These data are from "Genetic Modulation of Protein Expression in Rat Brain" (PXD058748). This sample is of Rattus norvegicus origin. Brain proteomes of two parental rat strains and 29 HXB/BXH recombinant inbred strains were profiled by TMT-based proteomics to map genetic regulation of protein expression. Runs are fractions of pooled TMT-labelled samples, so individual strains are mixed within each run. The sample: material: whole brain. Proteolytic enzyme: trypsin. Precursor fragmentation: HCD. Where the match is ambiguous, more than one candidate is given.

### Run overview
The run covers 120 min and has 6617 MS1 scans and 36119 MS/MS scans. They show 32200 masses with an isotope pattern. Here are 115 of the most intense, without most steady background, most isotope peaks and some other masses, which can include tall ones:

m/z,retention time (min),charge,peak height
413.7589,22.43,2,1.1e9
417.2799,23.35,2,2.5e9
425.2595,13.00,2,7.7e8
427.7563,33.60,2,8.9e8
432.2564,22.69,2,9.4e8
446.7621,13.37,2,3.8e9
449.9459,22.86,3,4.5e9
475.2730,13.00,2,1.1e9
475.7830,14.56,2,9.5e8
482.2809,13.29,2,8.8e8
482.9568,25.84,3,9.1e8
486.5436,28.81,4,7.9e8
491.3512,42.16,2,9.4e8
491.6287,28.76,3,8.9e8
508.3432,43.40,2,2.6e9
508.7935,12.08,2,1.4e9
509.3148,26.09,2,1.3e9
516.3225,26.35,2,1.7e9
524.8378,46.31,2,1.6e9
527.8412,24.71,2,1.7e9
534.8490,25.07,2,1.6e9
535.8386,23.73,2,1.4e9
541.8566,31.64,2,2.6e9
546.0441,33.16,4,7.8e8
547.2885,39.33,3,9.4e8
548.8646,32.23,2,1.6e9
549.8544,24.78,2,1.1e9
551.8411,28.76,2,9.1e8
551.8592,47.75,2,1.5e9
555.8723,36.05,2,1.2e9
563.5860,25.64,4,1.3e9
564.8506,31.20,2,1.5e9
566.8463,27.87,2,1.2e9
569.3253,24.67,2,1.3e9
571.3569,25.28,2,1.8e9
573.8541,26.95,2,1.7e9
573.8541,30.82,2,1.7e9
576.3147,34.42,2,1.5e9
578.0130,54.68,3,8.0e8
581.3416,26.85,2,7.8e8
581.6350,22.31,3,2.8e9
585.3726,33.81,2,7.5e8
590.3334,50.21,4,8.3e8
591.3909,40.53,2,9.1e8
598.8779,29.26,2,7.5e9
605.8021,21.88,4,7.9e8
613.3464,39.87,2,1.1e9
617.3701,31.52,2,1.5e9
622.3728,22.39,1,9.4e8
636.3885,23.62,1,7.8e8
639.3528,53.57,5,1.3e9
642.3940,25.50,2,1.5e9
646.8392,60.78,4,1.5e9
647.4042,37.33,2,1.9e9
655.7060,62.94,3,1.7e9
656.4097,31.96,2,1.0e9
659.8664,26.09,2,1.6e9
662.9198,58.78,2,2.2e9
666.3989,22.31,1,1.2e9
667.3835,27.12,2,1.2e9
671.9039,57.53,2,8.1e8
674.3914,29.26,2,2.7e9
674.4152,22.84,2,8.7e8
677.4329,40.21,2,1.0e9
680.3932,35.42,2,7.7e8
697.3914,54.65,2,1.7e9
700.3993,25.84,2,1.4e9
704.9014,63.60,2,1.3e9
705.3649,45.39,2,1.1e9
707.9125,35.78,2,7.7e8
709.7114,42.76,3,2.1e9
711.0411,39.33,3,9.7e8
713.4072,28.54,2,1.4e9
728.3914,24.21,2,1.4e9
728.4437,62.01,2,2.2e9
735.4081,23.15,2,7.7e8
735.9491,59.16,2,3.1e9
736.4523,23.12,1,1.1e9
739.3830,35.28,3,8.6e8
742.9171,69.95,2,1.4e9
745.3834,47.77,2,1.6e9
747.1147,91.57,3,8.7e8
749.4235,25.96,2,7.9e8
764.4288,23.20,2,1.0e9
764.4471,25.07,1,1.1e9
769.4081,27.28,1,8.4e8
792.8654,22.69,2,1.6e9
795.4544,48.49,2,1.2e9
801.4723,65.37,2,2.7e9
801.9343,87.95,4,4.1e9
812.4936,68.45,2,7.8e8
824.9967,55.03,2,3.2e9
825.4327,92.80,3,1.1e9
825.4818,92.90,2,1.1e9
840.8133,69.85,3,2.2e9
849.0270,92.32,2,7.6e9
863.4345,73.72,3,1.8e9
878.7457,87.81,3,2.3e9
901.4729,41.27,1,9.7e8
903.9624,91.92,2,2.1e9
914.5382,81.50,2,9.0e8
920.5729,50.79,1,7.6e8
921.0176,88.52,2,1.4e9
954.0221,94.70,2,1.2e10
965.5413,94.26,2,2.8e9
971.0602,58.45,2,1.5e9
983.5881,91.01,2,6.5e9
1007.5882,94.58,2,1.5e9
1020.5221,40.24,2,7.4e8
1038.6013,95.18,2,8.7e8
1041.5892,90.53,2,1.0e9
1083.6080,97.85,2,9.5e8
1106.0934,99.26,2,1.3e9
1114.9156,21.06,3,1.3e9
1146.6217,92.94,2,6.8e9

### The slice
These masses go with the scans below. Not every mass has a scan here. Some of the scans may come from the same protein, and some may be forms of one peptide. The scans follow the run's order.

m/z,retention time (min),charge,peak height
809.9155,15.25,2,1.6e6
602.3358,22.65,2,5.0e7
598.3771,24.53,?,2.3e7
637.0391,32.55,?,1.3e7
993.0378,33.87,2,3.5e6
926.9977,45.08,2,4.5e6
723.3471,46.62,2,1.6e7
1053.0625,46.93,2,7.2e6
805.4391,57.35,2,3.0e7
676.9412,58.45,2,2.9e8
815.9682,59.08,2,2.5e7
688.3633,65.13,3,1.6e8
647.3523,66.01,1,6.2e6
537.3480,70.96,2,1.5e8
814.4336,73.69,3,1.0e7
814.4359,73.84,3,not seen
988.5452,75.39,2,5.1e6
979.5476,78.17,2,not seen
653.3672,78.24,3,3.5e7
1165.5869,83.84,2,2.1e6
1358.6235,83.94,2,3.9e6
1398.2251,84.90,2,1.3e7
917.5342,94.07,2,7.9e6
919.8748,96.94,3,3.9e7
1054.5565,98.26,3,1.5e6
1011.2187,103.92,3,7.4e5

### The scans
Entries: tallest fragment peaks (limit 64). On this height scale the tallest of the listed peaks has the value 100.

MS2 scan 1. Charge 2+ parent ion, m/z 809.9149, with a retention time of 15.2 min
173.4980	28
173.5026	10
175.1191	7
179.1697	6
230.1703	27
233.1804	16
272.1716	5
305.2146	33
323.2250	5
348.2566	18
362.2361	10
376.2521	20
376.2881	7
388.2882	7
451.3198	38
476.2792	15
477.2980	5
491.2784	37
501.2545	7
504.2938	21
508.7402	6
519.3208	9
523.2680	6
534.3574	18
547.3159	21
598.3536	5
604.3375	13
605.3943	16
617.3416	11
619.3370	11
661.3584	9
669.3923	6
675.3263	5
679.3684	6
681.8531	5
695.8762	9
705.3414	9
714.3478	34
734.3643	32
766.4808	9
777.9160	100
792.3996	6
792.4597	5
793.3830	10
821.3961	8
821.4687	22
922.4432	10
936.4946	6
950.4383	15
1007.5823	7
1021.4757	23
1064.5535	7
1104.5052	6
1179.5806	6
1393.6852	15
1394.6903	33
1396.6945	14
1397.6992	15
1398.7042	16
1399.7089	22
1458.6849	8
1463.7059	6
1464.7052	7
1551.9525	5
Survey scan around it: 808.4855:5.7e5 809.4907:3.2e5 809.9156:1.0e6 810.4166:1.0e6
Interpreted peaks:
m/z 451.3198: y1
m/z 598.3536: y2
m/z 669.3923: y3
m/z 376.2521: b1
m/z 491.2784: b2
m/z 619.3370: b3
m/z 734.3643: b4
m/z 821.3961: b5
m/z 950.4383: b6
m/z 1021.4757: b7
m/z 534.3574: y2-CH4SO
m/z 605.3943: y3-CH4SO
m/z 821.4687: y5-CH4SO
m/z 936.4946: y6-CH4SO
m/z 1064.5535: y7-CH4SO
m/z 1179.5806: y8-CH4SO
m/z 1104.5052: b8-CH4SO
m/z 348.2566: a1
m/z 922.4432: a6
m/z 777.9160: precursor-CH4SO^2+
m/z 305.2146: whole tag
Interpretation: (+304.21)-ADQDSEAM(+15.99)K(+304.21)
Match probability: 0.99

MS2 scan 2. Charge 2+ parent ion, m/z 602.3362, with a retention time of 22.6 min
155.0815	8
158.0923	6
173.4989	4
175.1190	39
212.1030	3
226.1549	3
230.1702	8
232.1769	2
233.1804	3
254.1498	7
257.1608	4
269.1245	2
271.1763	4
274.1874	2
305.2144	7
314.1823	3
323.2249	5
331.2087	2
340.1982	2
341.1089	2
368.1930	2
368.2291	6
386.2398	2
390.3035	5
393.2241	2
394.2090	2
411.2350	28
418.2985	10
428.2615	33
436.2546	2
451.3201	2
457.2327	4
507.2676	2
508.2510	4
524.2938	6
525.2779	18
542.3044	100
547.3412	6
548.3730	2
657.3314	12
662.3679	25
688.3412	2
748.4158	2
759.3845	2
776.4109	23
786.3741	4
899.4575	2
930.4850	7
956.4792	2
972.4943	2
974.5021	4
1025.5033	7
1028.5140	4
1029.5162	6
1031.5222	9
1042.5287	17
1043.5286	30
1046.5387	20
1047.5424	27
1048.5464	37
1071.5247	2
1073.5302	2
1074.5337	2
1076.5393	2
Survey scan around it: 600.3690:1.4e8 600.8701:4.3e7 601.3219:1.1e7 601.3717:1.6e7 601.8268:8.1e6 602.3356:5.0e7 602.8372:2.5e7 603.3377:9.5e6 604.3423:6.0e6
Interpreted peaks:
m/z 175.1190: y1
m/z 274.1874: y2
m/z 331.2087: y3
m/z 428.2615: y4
m/z 542.3044: y5
m/z 657.3314: y6
m/z 786.3741: y7
m/z 418.2985: b1
m/z 547.3412: b2
m/z 662.3679: b3
m/z 776.4109: b4
m/z 930.4850: b6
m/z 158.0923: y1-NH3
m/z 257.1608: y2-NH3
m/z 314.1823: y3-NH3
m/z 411.2350: y4-NH3
m/z 525.2779: y5-NH3
m/z 759.3845: b4-NH3
m/z 390.3035: a1
m/z 748.4158: a4
m/z 155.0815: PG internal
m/z 212.1030: NP internal
m/z 254.1498: PGV internal
m/z 269.1245: NPG internal
m/z 368.1930: NPGV internal
m/z 305.2144: whole tag
Interpretation: (+304.21)-LEDNPGVR
Match probability: 0.99

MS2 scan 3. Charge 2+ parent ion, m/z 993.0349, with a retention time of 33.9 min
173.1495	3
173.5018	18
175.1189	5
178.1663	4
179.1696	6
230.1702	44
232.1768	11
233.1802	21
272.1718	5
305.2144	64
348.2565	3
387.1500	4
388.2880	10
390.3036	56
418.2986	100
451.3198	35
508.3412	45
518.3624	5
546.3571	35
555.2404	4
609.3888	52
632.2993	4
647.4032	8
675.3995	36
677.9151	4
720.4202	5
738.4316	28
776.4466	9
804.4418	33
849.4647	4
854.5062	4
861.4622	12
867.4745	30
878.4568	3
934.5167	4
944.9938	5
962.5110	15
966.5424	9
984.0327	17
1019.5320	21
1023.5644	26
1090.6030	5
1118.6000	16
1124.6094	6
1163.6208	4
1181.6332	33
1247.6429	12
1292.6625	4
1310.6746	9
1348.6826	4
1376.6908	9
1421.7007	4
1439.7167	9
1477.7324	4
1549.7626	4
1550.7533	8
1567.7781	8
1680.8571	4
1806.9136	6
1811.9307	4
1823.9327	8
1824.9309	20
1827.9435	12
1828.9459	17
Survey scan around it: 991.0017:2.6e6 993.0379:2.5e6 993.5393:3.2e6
Interpreted peaks:
m/z 451.3198: y1
m/z 508.3412: y2
m/z 609.3888: y3
m/z 738.4316: y4
m/z 867.4745: y5
m/z 966.5424: y6
m/z 1023.5644: y7
m/z 1124.6094: y8
m/z 1181.6332: y9
m/z 1310.6746: y10
m/z 1439.7167: y11
m/z 1567.7781: y12
m/z 418.2986: b1
m/z 546.3571: b2
m/z 675.3995: b3
m/z 804.4418: b4
m/z 861.4622: b5
m/z 962.5110: b6
m/z 1019.5320: b7
m/z 1118.6000: b8
m/z 1247.6429: b9
m/z 1376.6908: b10
m/z 1477.7324: b11
m/z 720.4202: y4-H2O
m/z 849.4647: y5-H2O
m/z 1163.6208: y9-H2O
m/z 1292.6625: y10-H2O
m/z 1421.7007: y11-H2O
m/z 1549.7626: y12-H2O
m/z 1550.7533: y12-NH3
m/z 390.3036: a1
m/z 518.3624: a2
m/z 647.4032: a3
m/z 776.4466: a4
m/z 934.5167: a6
m/z 1090.6030: a8
m/z 1348.6826: a10
m/z 984.0327: precursor-H2O^2+
m/z 387.1500: QEE internal
m/z 305.2144: whole tag
Interpretation: (+304.21)-IQEEGTGVEETGK(+304.21)
Match probability: 0.99

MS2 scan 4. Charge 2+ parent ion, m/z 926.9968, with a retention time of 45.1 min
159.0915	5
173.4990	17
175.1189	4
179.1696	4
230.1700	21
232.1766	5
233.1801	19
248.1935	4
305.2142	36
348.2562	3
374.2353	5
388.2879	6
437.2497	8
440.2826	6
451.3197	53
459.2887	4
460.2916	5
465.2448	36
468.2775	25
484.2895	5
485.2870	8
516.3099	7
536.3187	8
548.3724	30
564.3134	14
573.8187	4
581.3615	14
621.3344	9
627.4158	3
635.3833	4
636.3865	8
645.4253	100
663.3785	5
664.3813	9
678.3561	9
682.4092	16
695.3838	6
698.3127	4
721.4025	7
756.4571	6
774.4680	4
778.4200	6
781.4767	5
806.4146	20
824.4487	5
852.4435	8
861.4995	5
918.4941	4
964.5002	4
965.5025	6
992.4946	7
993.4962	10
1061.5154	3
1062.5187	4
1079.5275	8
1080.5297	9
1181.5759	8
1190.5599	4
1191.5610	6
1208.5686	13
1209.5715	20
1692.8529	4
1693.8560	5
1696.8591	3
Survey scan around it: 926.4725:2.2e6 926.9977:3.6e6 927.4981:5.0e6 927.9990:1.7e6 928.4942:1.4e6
Interpreted peaks:
m/z 451.3197: y1
m/z 548.3724: y2
m/z 645.4253: y3
m/z 774.4680: y4
m/z 861.4995: y5
m/z 465.2448: b1
m/z 564.3134: b2
m/z 621.3344: b3
m/z 678.3561: b4
m/z 806.4146: b5
m/z 992.4946: b6
m/z 1079.5275: b7
m/z 1208.5686: b8
m/z 627.4158: y3-H2O
m/z 756.4571: y4-H2O
m/z 1061.5154: b7-H2O
m/z 1190.5599: b8-H2O
m/z 437.2497: a1
m/z 536.3187: a2
m/z 778.4200: a5
m/z 964.5002: a6
m/z 159.0915: immonium W
m/z 305.2142: whole tag
m/z 1062.5187: b7-H2O isotope
m/z 1080.5297: b7 isotope
m/z 1191.5610: b8-H2O isotope
Interpretation: (+304.21)-C(+57.02)VGGQWSEPPK(+304.21)
Match probability: 0.99

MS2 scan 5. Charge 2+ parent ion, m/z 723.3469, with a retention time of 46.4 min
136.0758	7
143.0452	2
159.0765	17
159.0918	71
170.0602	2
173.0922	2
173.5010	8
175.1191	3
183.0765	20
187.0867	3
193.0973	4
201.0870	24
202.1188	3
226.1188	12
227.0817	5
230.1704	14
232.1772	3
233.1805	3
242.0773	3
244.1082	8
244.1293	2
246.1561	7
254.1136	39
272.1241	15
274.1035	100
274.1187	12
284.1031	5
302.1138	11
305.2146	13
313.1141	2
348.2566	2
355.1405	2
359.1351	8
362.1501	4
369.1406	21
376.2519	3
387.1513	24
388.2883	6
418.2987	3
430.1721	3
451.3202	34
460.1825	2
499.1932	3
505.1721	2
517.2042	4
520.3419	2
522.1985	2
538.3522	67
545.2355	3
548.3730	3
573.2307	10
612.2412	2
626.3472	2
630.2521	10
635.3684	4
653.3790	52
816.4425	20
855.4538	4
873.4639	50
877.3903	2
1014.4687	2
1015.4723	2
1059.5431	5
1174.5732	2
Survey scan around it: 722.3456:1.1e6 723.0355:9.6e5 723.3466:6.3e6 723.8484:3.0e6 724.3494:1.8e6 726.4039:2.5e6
Interpreted peaks:
m/z 451.3202: y1
m/z 538.3522: y2
m/z 653.3790: y3
m/z 816.4425: y4
m/z 873.4639: y5
m/z 1059.5431: y6
m/z 1174.5732: y7
m/z 201.0870: b2
m/z 272.1241: b3
m/z 387.1513: b4
m/z 573.2307: b5
m/z 630.2521: b6
m/z 520.3419: y2-H2O
m/z 635.3684: y3-H2O
m/z 855.4538: y5-H2O
m/z 183.0765: b2-H2O
m/z 254.1136: b3-H2O
m/z 369.1406: b4-H2O
m/z 612.2412: b6-H2O
m/z 173.0922: a2
m/z 244.1293: a3
m/z 545.2355: a5
m/z 159.0765: SA internal
m/z 244.1082: WG internal
m/z 274.1035: SAD internal
m/z 274.1187: DW-CO internal
m/z 302.1138: DW internal
m/z 359.1351: DWG internal
m/z 430.1721: ADWG internal
m/z 460.1825: SADW internal
m/z 522.1985: DWGY internal
m/z 136.0758: immonium Y
m/z 159.0918: immonium W
m/z 305.2146: whole tag
Interpretation: (+42.01)-ASADWGYDSK(+304.21)
Match probability: 0.99

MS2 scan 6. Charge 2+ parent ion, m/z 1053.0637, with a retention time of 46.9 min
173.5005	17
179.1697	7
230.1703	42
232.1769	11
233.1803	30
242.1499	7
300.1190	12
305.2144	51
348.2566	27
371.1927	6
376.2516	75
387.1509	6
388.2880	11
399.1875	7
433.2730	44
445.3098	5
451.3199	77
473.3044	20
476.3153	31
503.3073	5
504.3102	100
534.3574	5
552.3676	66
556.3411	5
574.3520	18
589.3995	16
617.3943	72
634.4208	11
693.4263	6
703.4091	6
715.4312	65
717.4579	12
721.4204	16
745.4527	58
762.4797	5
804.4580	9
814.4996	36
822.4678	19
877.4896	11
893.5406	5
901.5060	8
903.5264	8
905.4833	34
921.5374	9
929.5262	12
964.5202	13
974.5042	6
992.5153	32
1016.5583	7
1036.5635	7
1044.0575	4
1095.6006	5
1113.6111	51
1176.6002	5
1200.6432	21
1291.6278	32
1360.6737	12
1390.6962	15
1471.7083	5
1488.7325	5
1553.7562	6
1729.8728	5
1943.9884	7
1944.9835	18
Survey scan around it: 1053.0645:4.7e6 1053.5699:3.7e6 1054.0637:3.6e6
Interpreted peaks:
m/z 451.3199: y1
m/z 552.3676: y2
m/z 715.4312: y3
m/z 814.4996: y4
m/z 929.5262: y5
m/z 1016.5583: y6
m/z 1113.6111: y7
m/z 1200.6432: y8
m/z 1360.6737: y9
m/z 1488.7325: y10
m/z 1729.8728: y13
m/z 376.2516: b1
m/z 433.2730: b2
m/z 504.3102: b3
m/z 617.3943: b4
m/z 745.4527: b5
m/z 905.4833: b6
m/z 992.5153: b7
m/z 1176.6002: b9
m/z 1291.6278: b10
m/z 1390.6962: b11
m/z 1553.7562: b12
m/z 534.3574: y2-H2O
m/z 1095.6006: y7-H2O
m/z 1471.7083: y10-NH3
m/z 974.5042: b7-H2O
m/z 348.2566: a1
m/z 476.3153: a3
m/z 589.3995: a4
m/z 717.4579: a5
m/z 877.4896: a6
m/z 964.5202: a7
m/z 1044.0575: precursor-H2O^2+
m/z 242.1499: LQ internal
m/z 300.1190: PSD internal
m/z 387.1509: SPSD internal
m/z 399.1875: PSDV internal
m/z 305.2144: whole tag
Interpretation: (+304.21)-AGALQC(+57.02)SPSDVYTK(+304.21)
Match probability: 0.99

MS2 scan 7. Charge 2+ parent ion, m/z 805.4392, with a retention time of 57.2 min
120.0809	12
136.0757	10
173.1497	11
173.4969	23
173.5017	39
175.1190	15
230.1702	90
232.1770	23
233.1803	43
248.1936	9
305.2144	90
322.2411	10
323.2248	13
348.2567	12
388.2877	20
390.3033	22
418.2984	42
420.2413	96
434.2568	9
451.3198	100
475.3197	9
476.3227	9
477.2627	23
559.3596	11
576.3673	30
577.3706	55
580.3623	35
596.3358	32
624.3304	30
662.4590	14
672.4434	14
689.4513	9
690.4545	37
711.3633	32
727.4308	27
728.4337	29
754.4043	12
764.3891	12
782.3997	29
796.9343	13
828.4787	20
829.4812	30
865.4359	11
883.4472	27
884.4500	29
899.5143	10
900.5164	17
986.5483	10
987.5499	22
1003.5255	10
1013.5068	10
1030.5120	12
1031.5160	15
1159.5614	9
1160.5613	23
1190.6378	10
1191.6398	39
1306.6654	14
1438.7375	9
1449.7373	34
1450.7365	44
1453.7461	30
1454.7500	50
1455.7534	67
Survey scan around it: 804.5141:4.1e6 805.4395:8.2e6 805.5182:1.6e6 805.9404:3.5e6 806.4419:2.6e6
Interpreted peaks:
m/z 451.3198: y1
m/z 580.3623: y2
m/z 727.4308: y3
m/z 828.4787: y4
m/z 899.5143: y5
m/z 986.5483: y6
m/z 1190.6378: y8
m/z 420.2413: b1
m/z 477.2627: b2
m/z 624.3304: b3
m/z 711.3633: b4
m/z 782.3997: b5
m/z 883.4472: b6
m/z 1030.5120: b7
m/z 1159.5614: b8
m/z 764.3891: b5-H2O
m/z 865.4359: b6-H2O
m/z 596.3358: a3
m/z 754.4043: a5
m/z 120.0809: immonium F
m/z 305.2144: whole tag
m/z 884.4500: b6 isotope
m/z 1031.5160: b7 isotope
Interpretation: (+304.21)-DGFSATFEK(+304.21)
Match probability: 0.99

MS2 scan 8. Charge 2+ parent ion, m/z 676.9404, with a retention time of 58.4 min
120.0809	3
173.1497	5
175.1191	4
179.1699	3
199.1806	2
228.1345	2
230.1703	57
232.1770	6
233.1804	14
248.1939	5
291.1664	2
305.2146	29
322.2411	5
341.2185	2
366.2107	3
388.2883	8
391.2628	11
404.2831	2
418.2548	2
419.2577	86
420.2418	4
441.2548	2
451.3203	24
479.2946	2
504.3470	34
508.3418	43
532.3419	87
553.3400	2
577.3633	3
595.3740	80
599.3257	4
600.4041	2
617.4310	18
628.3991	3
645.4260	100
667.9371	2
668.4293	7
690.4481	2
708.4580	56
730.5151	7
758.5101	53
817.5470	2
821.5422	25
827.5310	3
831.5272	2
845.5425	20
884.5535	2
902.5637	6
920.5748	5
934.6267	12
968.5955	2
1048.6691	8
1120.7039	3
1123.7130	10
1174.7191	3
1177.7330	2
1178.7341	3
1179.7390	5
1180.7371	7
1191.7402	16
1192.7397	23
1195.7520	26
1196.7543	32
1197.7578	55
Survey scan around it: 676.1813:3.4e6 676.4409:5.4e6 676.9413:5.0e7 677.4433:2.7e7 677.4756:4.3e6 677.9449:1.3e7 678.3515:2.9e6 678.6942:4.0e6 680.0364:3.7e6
Interpreted peaks:
m/z 451.3203: y1
m/z 508.3418: y2
m/z 595.3740: y3
m/z 708.4580: y4
m/z 821.5422: y5
m/z 934.6267: y6
m/z 419.2577: b1
m/z 532.3419: b2
m/z 645.4260: b3
m/z 758.5101: b4
m/z 845.5425: b5
m/z 902.5637: b6
m/z 577.3633: y3-H2O
m/z 690.4481: y4-H2O
m/z 628.3991: b3-NH3
m/z 827.5310: b5-H2O
m/z 884.5535: b6-H2O
m/z 391.2628: a1
m/z 504.3470: a2
m/z 617.4310: a3
m/z 730.5151: a4
m/z 817.5470: a5
m/z 667.9371: precursor-H2O^2+
m/z 668.4293: precursor-NH3^2+
m/z 305.2146: whole tag
Interpretation: (+304.21)-NLLLSGK(+304.21)
Match probability: 0.50
Close rivals: (+304.21)-NLILSGK(+304.21) (0.50)
I/L variants: identical fragment masses.

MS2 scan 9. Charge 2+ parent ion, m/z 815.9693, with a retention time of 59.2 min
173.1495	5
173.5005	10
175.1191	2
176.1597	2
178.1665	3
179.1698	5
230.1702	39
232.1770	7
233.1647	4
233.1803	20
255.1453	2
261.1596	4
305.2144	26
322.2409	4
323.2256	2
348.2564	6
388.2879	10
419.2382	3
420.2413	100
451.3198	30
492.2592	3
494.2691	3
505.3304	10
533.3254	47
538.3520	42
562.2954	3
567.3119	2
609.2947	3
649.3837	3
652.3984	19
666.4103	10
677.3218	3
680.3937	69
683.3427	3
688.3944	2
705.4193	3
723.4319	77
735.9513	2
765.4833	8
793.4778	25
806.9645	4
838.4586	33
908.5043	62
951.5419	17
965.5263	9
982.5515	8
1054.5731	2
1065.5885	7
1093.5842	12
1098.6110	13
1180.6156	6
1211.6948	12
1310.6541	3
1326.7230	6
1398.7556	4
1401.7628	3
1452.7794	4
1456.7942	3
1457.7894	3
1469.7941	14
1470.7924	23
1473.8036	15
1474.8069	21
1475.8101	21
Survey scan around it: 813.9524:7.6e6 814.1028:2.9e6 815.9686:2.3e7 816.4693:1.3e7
Interpreted peaks:
m/z 451.3198: y1
m/z 538.3520: y2
m/z 666.4103: y3
m/z 723.4319: y4
m/z 838.4586: y5
m/z 951.5419: y6
m/z 1098.6110: y7
m/z 1211.6948: y8
m/z 420.2413: b1
m/z 533.3254: b2
m/z 680.3937: b3
m/z 793.4778: b4
m/z 908.5043: b5
m/z 965.5263: b6
m/z 1093.5842: b7
m/z 1180.6156: b8
m/z 649.3837: y3-NH3
m/z 705.4193: y4-H2O
m/z 505.3304: a2
m/z 652.3984: a3
m/z 765.4833: a4
m/z 1065.5885: a7
m/z 806.9645: precursor-H2O^2+
m/z 233.1647: LF-CO internal
m/z 261.1596: LF internal
m/z 305.2144: whole tag
Interpretation: (+304.21)-DLFIDGQSK(+304.21)
Match probability: 0.99

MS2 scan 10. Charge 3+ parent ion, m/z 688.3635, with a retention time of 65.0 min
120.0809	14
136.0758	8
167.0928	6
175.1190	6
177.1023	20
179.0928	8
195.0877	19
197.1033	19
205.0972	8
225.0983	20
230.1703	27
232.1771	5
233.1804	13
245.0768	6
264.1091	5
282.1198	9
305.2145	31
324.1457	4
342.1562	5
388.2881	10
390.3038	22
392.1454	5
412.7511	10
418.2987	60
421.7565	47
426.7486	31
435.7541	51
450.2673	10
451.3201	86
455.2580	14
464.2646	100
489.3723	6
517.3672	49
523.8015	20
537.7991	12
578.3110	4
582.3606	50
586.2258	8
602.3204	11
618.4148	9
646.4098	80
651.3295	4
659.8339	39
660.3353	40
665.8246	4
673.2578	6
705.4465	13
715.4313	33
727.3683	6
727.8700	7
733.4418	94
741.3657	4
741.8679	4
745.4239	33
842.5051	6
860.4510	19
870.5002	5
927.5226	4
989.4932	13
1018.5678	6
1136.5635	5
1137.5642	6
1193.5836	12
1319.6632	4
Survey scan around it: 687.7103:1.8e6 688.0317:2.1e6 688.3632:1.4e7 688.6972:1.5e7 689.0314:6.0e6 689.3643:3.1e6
Interpreted peaks:
m/z 451.3201: y1
m/z 582.3606: y2
m/z 745.4239: y3
m/z 860.4510: y4
m/z 989.4932: y5
m/z 1136.5635: y6
m/z 1193.5836: y7
m/z 665.8246: y8^2+
m/z 418.2987: b1
m/z 517.3672: b2
m/z 646.4098: b3
m/z 733.4418: b4
m/z 870.5002: b5
m/z 435.7541: b5^2+
m/z 927.5226: b6
m/z 464.2646: b6^2+
m/z 537.7991: b7^2+
m/z 602.3204: b8^2+
m/z 659.8339: b9^2+
m/z 741.3657: b10^2+
m/z 715.4313: b4-H2O
m/z 426.7486: b5-H2O^2+
m/z 455.2580: b6-H2O^2+
m/z 390.3038: a1
m/z 489.3723: a2
m/z 618.4148: a3
m/z 705.4465: a4
m/z 842.5051: a5
m/z 167.0928: HG-CO internal
m/z 177.1023: GF-CO internal
m/z 195.0877: HG internal
m/z 197.1033: SH-CO internal
m/z 205.0972: GF internal
m/z 225.0983: SH internal
m/z 245.0768: ED internal
m/z 264.1091: SHG-H2O internal
m/z 282.1198: SHG internal
m/z 342.1562: HGF internal
m/z 392.1454: FED internal
m/z 120.0809: immonium F
m/z 136.0758: immonium Y
m/z 305.2145: whole tag
m/z 660.3353: b9^2+ isotope
m/z 741.8679: b10^2+ isotope
m/z 1137.5642: y6 isotope
Interpretation: (+304.21)-LVESHGFEDYMK(+304.21)
Match probability: 0.99

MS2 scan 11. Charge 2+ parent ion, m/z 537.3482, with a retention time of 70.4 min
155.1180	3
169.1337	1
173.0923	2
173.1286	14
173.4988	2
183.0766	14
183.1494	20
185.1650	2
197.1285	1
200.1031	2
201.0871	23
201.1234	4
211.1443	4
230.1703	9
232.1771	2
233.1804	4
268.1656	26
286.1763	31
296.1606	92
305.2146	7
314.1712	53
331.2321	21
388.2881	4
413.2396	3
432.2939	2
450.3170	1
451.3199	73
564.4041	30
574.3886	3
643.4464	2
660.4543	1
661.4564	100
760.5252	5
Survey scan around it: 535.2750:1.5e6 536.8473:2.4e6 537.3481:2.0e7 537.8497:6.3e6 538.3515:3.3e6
Interpreted peaks:
m/z 451.3199: y1
m/z 564.4041: y2
m/z 661.4564: y3
m/z 760.5252: y4
m/z 201.0871: b2
m/z 314.1712: b3
m/z 413.2396: b4
m/z 643.4464: y3-H2O
m/z 183.0766: b2-H2O
m/z 296.1606: b3-H2O
m/z 173.0923: a2
m/z 286.1763: a3
m/z 169.1337: VP-CO internal
m/z 173.1286: SI-CO internal
m/z 183.1494: PL-CO internal
m/z 197.1285: VP internal
m/z 201.1234: SI internal
m/z 211.1443: PL internal
m/z 305.2146: whole tag
Interpretation: (+42.01)-ASIVPLK(+304.21)
Match probability: 0.99

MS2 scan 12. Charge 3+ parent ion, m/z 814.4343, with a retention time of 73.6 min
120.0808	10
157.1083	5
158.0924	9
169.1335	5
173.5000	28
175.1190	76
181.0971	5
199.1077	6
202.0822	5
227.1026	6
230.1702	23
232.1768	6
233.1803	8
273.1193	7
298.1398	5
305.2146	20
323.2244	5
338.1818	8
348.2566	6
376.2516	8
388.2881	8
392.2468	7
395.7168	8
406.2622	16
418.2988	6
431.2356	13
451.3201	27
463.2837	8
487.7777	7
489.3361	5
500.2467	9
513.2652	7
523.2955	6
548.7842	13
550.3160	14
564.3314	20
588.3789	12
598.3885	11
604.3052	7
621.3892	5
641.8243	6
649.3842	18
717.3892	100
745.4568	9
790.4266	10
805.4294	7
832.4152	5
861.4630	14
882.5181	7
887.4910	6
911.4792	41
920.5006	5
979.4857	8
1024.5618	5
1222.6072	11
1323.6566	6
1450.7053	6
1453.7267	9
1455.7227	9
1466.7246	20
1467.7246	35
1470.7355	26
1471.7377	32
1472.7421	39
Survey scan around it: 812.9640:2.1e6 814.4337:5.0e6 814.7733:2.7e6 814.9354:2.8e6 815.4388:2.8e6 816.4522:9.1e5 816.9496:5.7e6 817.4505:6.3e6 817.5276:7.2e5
Interpreted peaks:
m/z 451.3201: y1
m/z 588.3789: y2
m/z 392.2468: b1
m/z 463.2837: b2
m/z 564.3314: b3
m/z 790.4266: b5
m/z 861.4630: b6
m/z 887.4910: y5-CH4SO
m/z 120.0808: immonium F
m/z 305.2146: whole tag
Interpretation: (+304.21)-SATPEALAFVQAM(+15.99)TDHK(+304.21)
Match probability: 0.90

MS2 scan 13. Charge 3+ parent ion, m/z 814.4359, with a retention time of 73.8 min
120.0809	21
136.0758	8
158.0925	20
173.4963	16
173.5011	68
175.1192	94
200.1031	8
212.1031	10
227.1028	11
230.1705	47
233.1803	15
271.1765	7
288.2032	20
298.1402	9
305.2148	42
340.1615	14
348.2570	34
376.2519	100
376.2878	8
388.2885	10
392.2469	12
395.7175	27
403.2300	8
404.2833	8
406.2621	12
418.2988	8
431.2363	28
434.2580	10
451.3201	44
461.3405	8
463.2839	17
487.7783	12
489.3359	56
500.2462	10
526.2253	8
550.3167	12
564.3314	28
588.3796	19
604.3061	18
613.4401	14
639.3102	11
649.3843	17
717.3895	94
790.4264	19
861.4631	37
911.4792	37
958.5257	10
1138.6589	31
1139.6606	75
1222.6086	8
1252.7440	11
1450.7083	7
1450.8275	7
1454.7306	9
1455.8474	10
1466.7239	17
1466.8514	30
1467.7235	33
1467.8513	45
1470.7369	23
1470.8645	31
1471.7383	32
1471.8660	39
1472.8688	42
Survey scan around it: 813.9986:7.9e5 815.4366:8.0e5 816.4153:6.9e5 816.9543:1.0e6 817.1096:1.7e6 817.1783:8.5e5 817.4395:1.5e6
The same precursor as scan 12 and at about the same time. Recurring here: that scan's b1, b2, b3, b5, b6, y1 and y2.
Interpreted peaks:
m/z 451.3201: y1
m/z 588.3796: y2
m/z 392.2469: b1
m/z 463.2839: b2
m/z 564.3314: b3
m/z 790.4264: b5
m/z 861.4631: b6
m/z 958.5257: y6-CH4SO
m/z 120.0809: immonium F
m/z 305.2148: whole tag
Interpretation: (+304.21)-SATPEALAFVQAM(+15.99)TDHK(+304.21)
Match probability: 0.90

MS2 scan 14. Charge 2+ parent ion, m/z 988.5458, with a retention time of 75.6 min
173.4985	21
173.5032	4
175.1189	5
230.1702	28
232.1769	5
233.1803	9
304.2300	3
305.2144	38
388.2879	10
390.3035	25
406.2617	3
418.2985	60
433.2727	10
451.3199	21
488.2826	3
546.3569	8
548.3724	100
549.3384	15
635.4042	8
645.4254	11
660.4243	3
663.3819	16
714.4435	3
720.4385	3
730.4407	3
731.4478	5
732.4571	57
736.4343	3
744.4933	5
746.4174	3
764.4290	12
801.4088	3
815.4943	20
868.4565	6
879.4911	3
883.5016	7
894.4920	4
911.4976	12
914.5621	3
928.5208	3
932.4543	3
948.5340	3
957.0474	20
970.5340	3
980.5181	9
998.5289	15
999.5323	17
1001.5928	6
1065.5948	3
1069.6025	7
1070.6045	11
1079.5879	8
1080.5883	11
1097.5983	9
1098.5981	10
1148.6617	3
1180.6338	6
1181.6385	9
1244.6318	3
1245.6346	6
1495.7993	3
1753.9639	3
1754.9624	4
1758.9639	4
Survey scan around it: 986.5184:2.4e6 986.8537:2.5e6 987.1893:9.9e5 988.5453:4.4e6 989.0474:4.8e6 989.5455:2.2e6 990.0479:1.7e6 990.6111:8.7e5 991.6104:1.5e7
Interpreted peaks:
m/z 451.3199: y1
m/z 548.3724: y2
m/z 635.4042: y3
m/z 732.4571: y4
m/z 879.4911: y5
m/z 1065.5948: y7
m/z 418.2985: b1
m/z 549.3384: b2
m/z 663.3819: b3
m/z 764.4290: b4
m/z 911.4976: b5
m/z 998.5289: b6
m/z 1097.5983: b7
m/z 1244.6318: b8
m/z 714.4435: y4-H2O
m/z 815.4943: y5-CH4SO
m/z 914.5621: y6-CH4SO
m/z 1001.5928: y7-CH4SO
m/z 1148.6617: y8-CH4SO
m/z 746.4174: b4-H2O
m/z 980.5181: b6-H2O
m/z 1079.5879: b7-H2O
m/z 1180.6338: b8-CH4SO
m/z 390.3035: a1
m/z 736.4343: a4
m/z 883.5016: a5
m/z 970.5340: a6
m/z 1069.6025: a7
m/z 305.2144: whole tag
m/z 999.5323: b6 isotope
m/z 1098.5981: b7 isotope
Interpretation: (+304.21)-IMNTFSVM(+15.99)PSPK(+304.21)
Match probability: 0.99

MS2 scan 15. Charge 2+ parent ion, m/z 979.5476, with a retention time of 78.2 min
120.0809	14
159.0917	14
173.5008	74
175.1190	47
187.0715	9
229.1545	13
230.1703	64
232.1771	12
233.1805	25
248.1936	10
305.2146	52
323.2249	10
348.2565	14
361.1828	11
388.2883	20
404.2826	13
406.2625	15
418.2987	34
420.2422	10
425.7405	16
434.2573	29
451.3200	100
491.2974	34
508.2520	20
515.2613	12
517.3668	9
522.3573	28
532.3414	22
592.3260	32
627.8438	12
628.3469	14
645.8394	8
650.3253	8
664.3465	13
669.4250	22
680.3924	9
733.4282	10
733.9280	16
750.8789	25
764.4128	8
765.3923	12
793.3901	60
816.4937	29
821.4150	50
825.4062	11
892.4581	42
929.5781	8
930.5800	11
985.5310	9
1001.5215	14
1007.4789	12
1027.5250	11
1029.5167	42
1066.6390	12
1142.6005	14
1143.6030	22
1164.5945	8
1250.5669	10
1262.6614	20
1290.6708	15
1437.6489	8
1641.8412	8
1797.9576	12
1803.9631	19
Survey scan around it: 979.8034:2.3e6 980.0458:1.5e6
Interpreted peaks:
m/z 451.3200: y1
m/z 522.3573: y2
m/z 669.4250: y3
m/z 816.4937: y4
m/z 929.5781: y5
m/z 1066.6390: y6
m/z 434.2573: b1
m/z 664.3465: b3
m/z 793.3901: b4
m/z 892.4581: b5
m/z 1029.5167: b6
m/z 515.2613: b6^2+
m/z 1142.6005: b7
m/z 406.2625: a1
m/z 765.3923: a4
m/z 1001.5215: a6
m/z 120.0809: immonium F
m/z 305.2146: whole tag
Interpretation: (+304.21)-ETEEVHLFFAK(+304.21)
Match probability: 0.99

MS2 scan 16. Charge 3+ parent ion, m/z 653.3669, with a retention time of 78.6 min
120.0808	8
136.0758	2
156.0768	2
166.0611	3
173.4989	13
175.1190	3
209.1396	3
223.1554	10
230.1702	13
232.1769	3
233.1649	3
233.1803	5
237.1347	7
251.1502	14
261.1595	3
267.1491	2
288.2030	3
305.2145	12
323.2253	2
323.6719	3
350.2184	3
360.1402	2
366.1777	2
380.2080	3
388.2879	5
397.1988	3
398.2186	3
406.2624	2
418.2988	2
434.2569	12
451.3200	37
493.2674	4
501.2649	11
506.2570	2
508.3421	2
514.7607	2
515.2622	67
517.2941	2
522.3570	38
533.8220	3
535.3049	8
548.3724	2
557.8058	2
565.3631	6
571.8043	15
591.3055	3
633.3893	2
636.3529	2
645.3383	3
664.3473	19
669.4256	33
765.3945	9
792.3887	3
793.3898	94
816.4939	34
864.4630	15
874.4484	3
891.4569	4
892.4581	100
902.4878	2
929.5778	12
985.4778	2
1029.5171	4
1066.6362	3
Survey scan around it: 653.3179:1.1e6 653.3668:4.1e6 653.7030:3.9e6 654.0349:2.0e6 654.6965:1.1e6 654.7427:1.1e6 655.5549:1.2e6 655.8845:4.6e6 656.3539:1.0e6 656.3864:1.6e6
The same neutral mass as scan 15, at another charge and at about the same time. Recurring here: that scan's b6, b6^2+, y1, y2, y3, y4, y5 and y6.
Interpreted peaks:
m/z 451.3200: y1
m/z 522.3570: y2
m/z 669.4256: y3
m/z 816.4939: y4
m/z 929.5778: y5
m/z 1066.6362: y6
m/z 533.8220: y6^2+
m/z 434.2569: b1
m/z 535.3049: b2
m/z 664.3473: b3
m/z 793.3898: b4
m/z 892.4581: b5
m/z 1029.5171: b6
m/z 515.2622: b6^2+
m/z 571.8043: b7^2+
m/z 645.3383: b8^2+
m/z 517.2941: b2-H2O
m/z 874.4484: b5-H2O
m/z 506.2570: b6-H2O^2+
m/z 406.2624: a1
m/z 636.3529: a3
m/z 765.3945: a4
m/z 864.4630: a5
m/z 209.1396: VH-CO internal
m/z 223.1554: HL-CO internal
m/z 233.1649: LF-CO internal
m/z 237.1347: VH internal
m/z 251.1502: HL internal
m/z 261.1595: LF internal
m/z 350.2184: VHL internal
m/z 360.1402: TEE internal
m/z 366.1777: EVH internal
m/z 398.2186: HLF internal
m/z 120.0808: immonium F
m/z 305.2145: whole tag
Interpretation: (+304.21)-ETEEVHLFFAK(+304.21)
Match probability: 0.99

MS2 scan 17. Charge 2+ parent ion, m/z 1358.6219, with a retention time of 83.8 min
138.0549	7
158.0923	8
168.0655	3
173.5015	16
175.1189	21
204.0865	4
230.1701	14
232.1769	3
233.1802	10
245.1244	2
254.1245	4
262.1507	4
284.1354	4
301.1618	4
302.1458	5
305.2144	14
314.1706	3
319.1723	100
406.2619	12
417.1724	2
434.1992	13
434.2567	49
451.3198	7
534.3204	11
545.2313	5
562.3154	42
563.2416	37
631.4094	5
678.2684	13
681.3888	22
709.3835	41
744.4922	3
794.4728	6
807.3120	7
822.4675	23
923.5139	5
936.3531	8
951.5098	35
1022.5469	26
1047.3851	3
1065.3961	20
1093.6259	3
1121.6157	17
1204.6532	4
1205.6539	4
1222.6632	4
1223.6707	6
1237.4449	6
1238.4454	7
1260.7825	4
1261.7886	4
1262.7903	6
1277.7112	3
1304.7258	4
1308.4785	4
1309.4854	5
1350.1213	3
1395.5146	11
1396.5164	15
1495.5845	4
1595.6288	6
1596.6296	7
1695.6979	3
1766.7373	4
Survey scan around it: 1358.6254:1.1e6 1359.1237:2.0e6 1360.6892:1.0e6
Interpreted peaks:
m/z 175.1189: y1
m/z 262.1507: y2
m/z 319.1723: y3
m/z 434.1992: y4
m/z 563.2416: y5
m/z 678.2684: y6
m/z 807.3120: y7
m/z 936.3531: y8
m/z 1065.3961: y9
m/z 1237.4449: y11
m/z 1308.4785: y12
m/z 1395.5146: y13
m/z 1595.6288: y15
m/z 434.2567: b1
m/z 562.3154: b2
m/z 709.3835: b3
m/z 822.4675: b4
m/z 951.5098: b5
m/z 1022.5469: b6
m/z 1121.6157: b7
m/z 1222.6632: b8
m/z 158.0923: y1-NH3
m/z 245.1244: y2-NH3
m/z 301.1618: y3-H2O
m/z 302.1458: y3-NH3
m/z 417.1724: y4-NH3
m/z 545.2313: y5-H2O
m/z 1047.3851: y9-H2O
m/z 1204.6532: b8-H2O
m/z 406.2619: a1
m/z 534.3204: a2
m/z 681.3888: a3
m/z 794.4728: a4
m/z 923.5139: a5
m/z 1093.6259: a7
m/z 1350.1213: precursor-NH3^2+
m/z 314.1706: LEA internal
m/z 305.2144: whole tag
m/z 1205.6539: b8-H2O isotope
m/z 1223.6707: b8 isotope
m/z 1238.4454: y11 isotope
m/z 1309.4854: y12 isotope
m/z 1396.5164: y13 isotope
m/z 1596.6296: y15 isotope
Interpretation: (+304.21)-EQFLEAVTVSAGDEEEDEDGSR
Match probability: 0.99

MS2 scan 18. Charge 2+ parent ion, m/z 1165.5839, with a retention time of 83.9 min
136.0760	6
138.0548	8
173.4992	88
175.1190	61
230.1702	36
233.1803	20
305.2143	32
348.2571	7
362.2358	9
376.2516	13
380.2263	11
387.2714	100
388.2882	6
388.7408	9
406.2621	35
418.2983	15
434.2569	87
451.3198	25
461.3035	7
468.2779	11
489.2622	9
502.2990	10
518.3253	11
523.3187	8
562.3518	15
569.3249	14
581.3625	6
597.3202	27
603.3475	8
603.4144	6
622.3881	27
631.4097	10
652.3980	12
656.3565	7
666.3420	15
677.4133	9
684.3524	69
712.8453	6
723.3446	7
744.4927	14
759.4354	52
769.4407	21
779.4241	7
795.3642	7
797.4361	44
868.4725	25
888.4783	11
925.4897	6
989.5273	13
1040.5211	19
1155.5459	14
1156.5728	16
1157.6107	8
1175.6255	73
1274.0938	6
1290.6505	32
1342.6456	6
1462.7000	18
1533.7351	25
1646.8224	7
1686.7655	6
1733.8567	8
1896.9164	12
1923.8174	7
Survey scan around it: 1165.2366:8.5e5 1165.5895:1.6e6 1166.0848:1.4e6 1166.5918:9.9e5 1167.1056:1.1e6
Interpreted peaks:
m/z 175.1190: y1
m/z 387.2714: y3
m/z 502.2990: y4
m/z 603.3475: y5
m/z 759.4354: y7
m/z 888.4783: y8
m/z 989.5273: y9
m/z 1175.6255: y11
m/z 1290.6505: y12
m/z 1462.7000: y14
m/z 1533.7351: y15
m/z 1646.8224: y16
m/z 1733.8567: y17
m/z 1896.9164: y18
m/z 434.2569: b1
m/z 597.3202: b2
m/z 684.3524: b3
m/z 797.4361: b4
m/z 868.4725: b5
m/z 925.4897: b6
m/z 1040.5211: b7
m/z 1155.5459: b8
m/z 1157.6107: y11-H2O
m/z 723.3446: y14-NH3^2+
m/z 666.3420: b3-H2O
m/z 779.4241: b4-H2O
m/z 406.2621: a1
m/z 569.3249: a2
m/z 656.3565: a3
m/z 769.4407: a4
m/z 1156.5728: precursor-H2O^2+
m/z 136.0760: immonium Y
m/z 305.2143: whole tag
Interpretation: (+304.21)-EYSIAGDDSVTEGVTDLVR
Match probability: 0.99

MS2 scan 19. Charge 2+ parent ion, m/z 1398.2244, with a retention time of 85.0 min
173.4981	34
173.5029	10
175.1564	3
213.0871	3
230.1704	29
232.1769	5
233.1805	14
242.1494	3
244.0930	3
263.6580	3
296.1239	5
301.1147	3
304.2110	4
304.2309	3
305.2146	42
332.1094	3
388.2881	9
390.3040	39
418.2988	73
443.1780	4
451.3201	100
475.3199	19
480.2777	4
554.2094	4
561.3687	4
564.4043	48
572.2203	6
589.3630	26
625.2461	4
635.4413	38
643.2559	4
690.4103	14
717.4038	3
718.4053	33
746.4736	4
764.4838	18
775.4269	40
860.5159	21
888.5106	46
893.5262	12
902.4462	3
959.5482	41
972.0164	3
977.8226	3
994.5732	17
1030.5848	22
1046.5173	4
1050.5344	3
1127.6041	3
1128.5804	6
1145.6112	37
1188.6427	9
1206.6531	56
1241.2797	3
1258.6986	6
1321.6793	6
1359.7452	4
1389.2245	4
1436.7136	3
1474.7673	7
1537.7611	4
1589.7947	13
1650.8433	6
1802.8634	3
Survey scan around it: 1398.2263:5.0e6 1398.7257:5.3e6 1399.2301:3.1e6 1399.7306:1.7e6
Interpreted peaks:
m/z 451.3201: y1
m/z 564.4043: y2
m/z 635.4413: y3
m/z 764.4838: y4
m/z 893.5262: y5
m/z 994.5732: y6
m/z 1206.6531: y8
m/z 1321.6793: y9
m/z 1436.7136: y10
m/z 1537.7611: y11
m/z 1650.8433: y12
m/z 418.2988: b1
m/z 475.3199: b2
m/z 589.3630: b3
m/z 718.4053: b4
m/z 775.4269: b5
m/z 888.5106: b6
m/z 959.5482: b7
m/z 1030.5848: b8
m/z 1145.6112: b9
m/z 1258.6986: b10
m/z 1359.7452: b11
m/z 1474.7673: b12
m/z 1589.7947: b13
m/z 746.4736: y4-H2O
m/z 1188.6427: y8-H2O
m/z 1127.6041: b9-H2O
m/z 1128.5804: b9-NH3
m/z 390.3040: a1
m/z 561.3687: a3
m/z 690.4103: a4
m/z 860.5159: a6
m/z 1389.2245: precursor-H2O^2+
m/z 213.0871: DP internal
m/z 242.1494: GLA internal
m/z 244.0930: NE internal
m/z 301.1147: GNE internal
m/z 332.1094: TDD internal
m/z 443.1780: PDTE internal
m/z 572.2203: PDTEE internal
m/z 643.2559: PDTEEA internal
m/z 305.2146: whole tag
Interpretation: (+304.21)-IGNEGLAADLTDDPDTEEALK(+304.21)
Match probability: 0.99

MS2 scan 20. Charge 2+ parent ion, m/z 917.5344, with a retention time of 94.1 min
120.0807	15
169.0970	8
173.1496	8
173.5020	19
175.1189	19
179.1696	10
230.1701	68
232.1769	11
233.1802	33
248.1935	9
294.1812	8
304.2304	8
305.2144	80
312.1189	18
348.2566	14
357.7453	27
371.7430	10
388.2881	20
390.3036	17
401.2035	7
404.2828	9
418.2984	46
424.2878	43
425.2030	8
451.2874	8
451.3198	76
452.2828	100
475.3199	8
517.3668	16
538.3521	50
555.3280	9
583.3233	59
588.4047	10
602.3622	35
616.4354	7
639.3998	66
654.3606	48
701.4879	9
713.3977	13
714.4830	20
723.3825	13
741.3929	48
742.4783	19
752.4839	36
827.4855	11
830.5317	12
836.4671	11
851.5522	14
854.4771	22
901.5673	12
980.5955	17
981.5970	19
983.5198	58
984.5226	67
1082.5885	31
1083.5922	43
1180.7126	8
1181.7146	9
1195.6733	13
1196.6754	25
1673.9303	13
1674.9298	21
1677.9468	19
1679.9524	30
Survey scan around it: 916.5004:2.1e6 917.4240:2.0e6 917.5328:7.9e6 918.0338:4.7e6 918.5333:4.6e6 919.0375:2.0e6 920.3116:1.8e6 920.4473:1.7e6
Interpreted peaks:
m/z 451.3198: y1
m/z 538.3521: y2
m/z 639.3998: y3
m/z 752.4839: y4
m/z 851.5522: y5
m/z 980.5955: y6
m/z 1180.7126: y8
m/z 452.2828: b1
m/z 583.3233: b2
m/z 654.3606: b3
m/z 741.3929: b4
m/z 854.4771: b5
m/z 983.5198: b6
m/z 1082.5885: b7
m/z 1195.6733: b8
m/z 723.3825: b4-H2O
m/z 836.4671: b5-H2O
m/z 424.2878: a1
m/z 555.3280: a2
m/z 713.3977: a4
m/z 401.2035: ASIE internal
m/z 120.0807: immonium F
m/z 305.2144: whole tag
m/z 981.5970: y6 isotope
m/z 984.5226: b6 isotope
m/z 1181.7146: y8 isotope
Interpretation: (+304.21)-FMASIEVITSK(+304.21)
Match probability: 0.99

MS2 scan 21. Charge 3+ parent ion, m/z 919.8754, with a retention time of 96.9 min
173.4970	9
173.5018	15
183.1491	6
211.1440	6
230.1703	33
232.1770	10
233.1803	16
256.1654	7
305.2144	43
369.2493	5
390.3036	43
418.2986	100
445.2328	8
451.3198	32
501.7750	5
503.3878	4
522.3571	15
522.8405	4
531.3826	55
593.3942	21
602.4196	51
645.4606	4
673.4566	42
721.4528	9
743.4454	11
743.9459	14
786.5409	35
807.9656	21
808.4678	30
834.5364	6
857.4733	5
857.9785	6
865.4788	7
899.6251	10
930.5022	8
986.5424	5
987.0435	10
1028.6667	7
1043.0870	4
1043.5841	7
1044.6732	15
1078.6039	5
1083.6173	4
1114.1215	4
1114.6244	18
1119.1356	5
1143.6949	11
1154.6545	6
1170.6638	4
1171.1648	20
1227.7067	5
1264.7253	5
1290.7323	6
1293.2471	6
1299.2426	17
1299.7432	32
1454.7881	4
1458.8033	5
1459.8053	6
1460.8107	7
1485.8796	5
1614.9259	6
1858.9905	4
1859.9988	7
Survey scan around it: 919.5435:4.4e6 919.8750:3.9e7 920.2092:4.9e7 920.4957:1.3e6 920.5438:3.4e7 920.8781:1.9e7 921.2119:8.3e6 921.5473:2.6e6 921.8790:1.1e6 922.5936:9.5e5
Interpreted peaks:
m/z 451.3198: y1
m/z 522.3571: y2
m/z 593.3942: y3
m/z 721.4528: y4
m/z 834.5364: y5
m/z 1044.6732: y7
m/z 522.8405: y7^2+
m/z 1485.8796: y12
m/z 743.4454: y12^2+
m/z 1614.9259: y13
m/z 807.9656: y13^2+
m/z 865.4788: y14^2+
m/z 1858.9905: y15
m/z 986.5424: y16^2+
m/z 1043.0870: y17^2+
m/z 1078.6039: y18^2+
m/z 1114.1215: y19^2+
m/z 1170.6638: y20^2+
m/z 418.2986: b1
m/z 531.3826: b2
m/z 602.4196: b3
m/z 673.4566: b4
m/z 786.5409: b5
m/z 899.6251: b6
m/z 1028.6667: b7
m/z 1143.6949: b8
m/z 857.4733: b14^2+
m/z 390.3036: a1
m/z 503.3878: a2
m/z 645.4606: a4
m/z 183.1491: PL-CO internal
m/z 211.1440: PL internal
m/z 256.1654: LAA internal
m/z 369.2493: LAAL internal
m/z 305.2144: whole tag
m/z 743.9459: y12^2+ isotope
m/z 808.4678: y13^2+ isotope
m/z 857.9785: b14^2+ isotope
m/z 987.0435: y16^2+ isotope
m/z 1043.5841: y17^2+ isotope
m/z 1859.9988: y15 isotope
Interpretation: (+304.21)-LLAALLEDEGGNGRPLLQAAK(+304.21)
Match probability: 0.99

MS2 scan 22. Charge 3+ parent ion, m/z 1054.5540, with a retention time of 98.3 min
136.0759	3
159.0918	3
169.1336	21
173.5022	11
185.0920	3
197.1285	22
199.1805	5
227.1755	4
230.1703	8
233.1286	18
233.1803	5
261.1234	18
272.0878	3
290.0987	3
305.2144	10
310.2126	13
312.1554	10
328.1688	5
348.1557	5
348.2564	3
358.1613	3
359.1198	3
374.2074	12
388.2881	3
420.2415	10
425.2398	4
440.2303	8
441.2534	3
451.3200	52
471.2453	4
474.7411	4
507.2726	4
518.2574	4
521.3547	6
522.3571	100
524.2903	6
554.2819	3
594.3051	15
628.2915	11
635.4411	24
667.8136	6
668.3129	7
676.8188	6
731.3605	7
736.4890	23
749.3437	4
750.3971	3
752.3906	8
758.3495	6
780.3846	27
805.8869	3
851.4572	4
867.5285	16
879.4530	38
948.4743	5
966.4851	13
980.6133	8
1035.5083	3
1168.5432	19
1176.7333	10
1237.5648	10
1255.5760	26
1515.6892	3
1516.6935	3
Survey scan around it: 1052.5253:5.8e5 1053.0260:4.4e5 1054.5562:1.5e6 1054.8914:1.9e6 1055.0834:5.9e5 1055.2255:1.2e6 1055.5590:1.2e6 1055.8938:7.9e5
Interpreted peaks:
m/z 451.3200: y1
m/z 522.3571: y2
m/z 635.4411: y3
m/z 736.4890: y4
m/z 867.5285: y5
m/z 980.6133: y6
m/z 1176.7333: y8
m/z 420.2415: b1
m/z 507.2726: b2
m/z 594.3051: b3
m/z 780.3846: b4
m/z 879.4530: b5
m/z 966.4851: b6
m/z 1168.5432: b8
m/z 1255.5760: b9
m/z 1515.6892: b11
m/z 948.4743: b6-H2O
m/z 1035.5083: b7-H2O
m/z 1237.5648: b9-H2O
m/z 752.3906: a4
m/z 851.4572: a5
m/z 169.1336: PV-CO internal
m/z 185.0920: SP internal
m/z 197.1285: PV internal
m/z 199.1805: LL-CO internal
m/z 227.1755: LL internal
m/z 233.1286: PY-CO internal
m/z 261.1234: PY internal
m/z 272.0878: SSD-H2O internal
m/z 290.0987: SSD internal
m/z 310.2126: PVL internal
m/z 312.1554: DPV internal
m/z 348.1557: SPY internal
m/z 358.1613: LED internal
m/z 374.2074: PYL internal
m/z 425.2398: DPVL internal
m/z 441.2534: PVLM internal
m/z 471.2453: LLED internal
m/z 731.3605: PYLLED internal
m/z 136.0759: immonium Y
m/z 159.0918: immonium W
m/z 305.2144: whole tag
m/z 1516.6935: b11 isotope
Interpretation: (+304.21)-DSSWVSSDSPYLLEDPVLMTIAK(+304.21)
Match probability: 0.99

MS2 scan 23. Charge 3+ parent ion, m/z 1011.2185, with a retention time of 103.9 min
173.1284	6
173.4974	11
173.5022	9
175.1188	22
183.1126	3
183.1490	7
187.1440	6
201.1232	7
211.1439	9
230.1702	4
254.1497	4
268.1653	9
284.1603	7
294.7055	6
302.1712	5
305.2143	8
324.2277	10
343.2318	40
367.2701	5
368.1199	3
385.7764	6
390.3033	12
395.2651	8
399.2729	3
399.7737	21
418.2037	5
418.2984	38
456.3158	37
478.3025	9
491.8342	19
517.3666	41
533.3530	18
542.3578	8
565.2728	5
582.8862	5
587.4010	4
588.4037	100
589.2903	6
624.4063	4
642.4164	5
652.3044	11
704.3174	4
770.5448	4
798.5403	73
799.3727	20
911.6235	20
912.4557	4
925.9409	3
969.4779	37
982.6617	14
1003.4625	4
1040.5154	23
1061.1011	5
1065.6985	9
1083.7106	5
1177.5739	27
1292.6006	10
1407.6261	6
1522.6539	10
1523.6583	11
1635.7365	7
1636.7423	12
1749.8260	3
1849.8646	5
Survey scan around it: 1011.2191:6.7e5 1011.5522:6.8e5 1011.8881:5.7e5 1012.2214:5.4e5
Interpreted peaks:
m/z 175.1188: y1
m/z 418.2037: y3
m/z 565.2728: y4
m/z 652.3044: y5
m/z 799.3727: y6
m/z 912.4557: y7
m/z 969.4779: y8
m/z 1040.5154: y9
m/z 1177.5739: y10
m/z 589.2903: y10^2+
m/z 1292.6006: y11
m/z 1407.6261: y12
m/z 704.3174: y12^2+
m/z 1522.6539: y13
m/z 1635.7365: y14
m/z 1849.8646: y16
m/z 418.2984: b1
m/z 517.3666: b2
m/z 588.4037: b3
m/z 798.5403: b5
m/z 911.6235: b6
m/z 982.6617: b7
m/z 1083.7106: b8
m/z 1065.6985: b8-H2O
m/z 390.3033: a1
m/z 770.5448: a5
m/z 173.1284: TV-CO internal
m/z 183.1126: TV-H2O internal
m/z 183.1490: PL-CO internal
m/z 201.1232: TV internal
m/z 211.1439: PL internal
m/z 268.1653: VAP internal
m/z 284.1603: TVT-H2O internal
m/z 302.1712: TVT internal
m/z 324.2277: PLL internal
m/z 368.1199: DDH internal
m/z 395.2651: APLL internal
m/z 305.2143: whole tag
m/z 1523.6583: y13 isotope
m/z 1636.7423: y14 isotope
Interpretation: (+304.21)-LVAPLLATVTILDDDHAGIFSFQDR
Match probability: 0.99

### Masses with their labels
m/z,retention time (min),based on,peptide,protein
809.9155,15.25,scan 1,(+304.21)-ADQDSEAM(+15.99)K(+304.21),Tln1
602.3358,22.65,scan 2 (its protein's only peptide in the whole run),(+304.21)-LEDNPGVR,Slc4a3 (rests on one peptide)
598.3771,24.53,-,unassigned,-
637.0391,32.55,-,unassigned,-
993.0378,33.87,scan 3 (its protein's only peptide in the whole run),(+304.21)-IQEEGTGVEETGK(+304.21),A2m (rests on one peptide)
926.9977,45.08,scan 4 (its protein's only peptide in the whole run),(+304.21)-C(+57.02)VGGQWSEPPK(+304.21),Cfh (rests on one peptide)
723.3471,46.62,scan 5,(+42.01)-ASADWGYDSK(+304.21),Ca1
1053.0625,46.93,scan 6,(+304.21)-AGALQC(+57.02)SPSDVYTK(+304.21),Tln1
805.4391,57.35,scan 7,(+304.21)-DGFSATFEK(+304.21),Psd2
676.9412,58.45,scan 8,(+304.21)-NLLLSGK(+304.21) (I or L uncertain),Sfxn3
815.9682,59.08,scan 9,(+304.21)-DLFIDGQSK(+304.21),Nrxn1
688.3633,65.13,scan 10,(+304.21)-LVESHGFEDYMK(+304.21),Fabp5
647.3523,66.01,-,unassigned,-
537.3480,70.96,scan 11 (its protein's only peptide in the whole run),(+42.01)-ASIVPLK(+304.21),Atp5mf (rests on one peptide)
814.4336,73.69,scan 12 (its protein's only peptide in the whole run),(+304.21)-SATPEALAFVQAM(+15.99)TDHK(+304.21),Chat (rests on one peptide)
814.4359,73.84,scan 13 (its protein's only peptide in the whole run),(+304.21)-SATPEALAFVQAM(+15.99)TDHK(+304.21),Chat (rests on one peptide)
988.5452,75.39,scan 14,(+304.21)-IMNTFSVM(+15.99)PSPK(+304.21),Tubb2a (or a close relative)
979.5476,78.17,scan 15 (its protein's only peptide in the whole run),(+304.21)-ETEEVHLFFAK(+304.21),Arhgef9 (rests on one peptide)
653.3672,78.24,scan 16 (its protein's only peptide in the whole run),(+304.21)-ETEEVHLFFAK(+304.21),Arhgef9 (rests on one peptide)
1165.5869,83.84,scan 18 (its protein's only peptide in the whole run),(+304.21)-EYSIAGDDSVTEGVTDLVR,Sgsm3 (rests on one peptide)
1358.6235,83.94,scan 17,(+304.21)-EQFLEAVTVSAGDEEEDEDGSR,Slc8a2
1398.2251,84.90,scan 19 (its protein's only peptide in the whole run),(+304.21)-IGNEGLAADLTDDPDTEEALK(+304.21),Strn3 (rests on one peptide)
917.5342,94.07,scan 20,(+304.21)-FMASIEVITSK(+304.21),Slc8a2
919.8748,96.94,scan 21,(+304.21)-LLAALLEDEGGNGRPLLQAAK(+304.21),Tln1
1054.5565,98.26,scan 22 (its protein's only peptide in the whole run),(+304.21)-DSSWVSSDSPYLLEDPVLMTIAK(+304.21),Akr1c15 (rests on one peptide)
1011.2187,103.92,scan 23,(+304.21)-LVAPLLATVTILDDDHAGIFSFQDR,Slc8a2

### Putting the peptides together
- Scans 1, 6 and 21: 3 peptides of Talin 1 (Tln1, G3V852). These scans cover residues 642-662, 1983-1996 and 2495-2503 of its 2590 residues.
- Scans 17, 20 and 23: 3 peptides of Sodium/calcium exchanger 2 (Slc8a2, P48768). These scans cover residues 93-103, 506-530 and 693-714 of its 921 residues.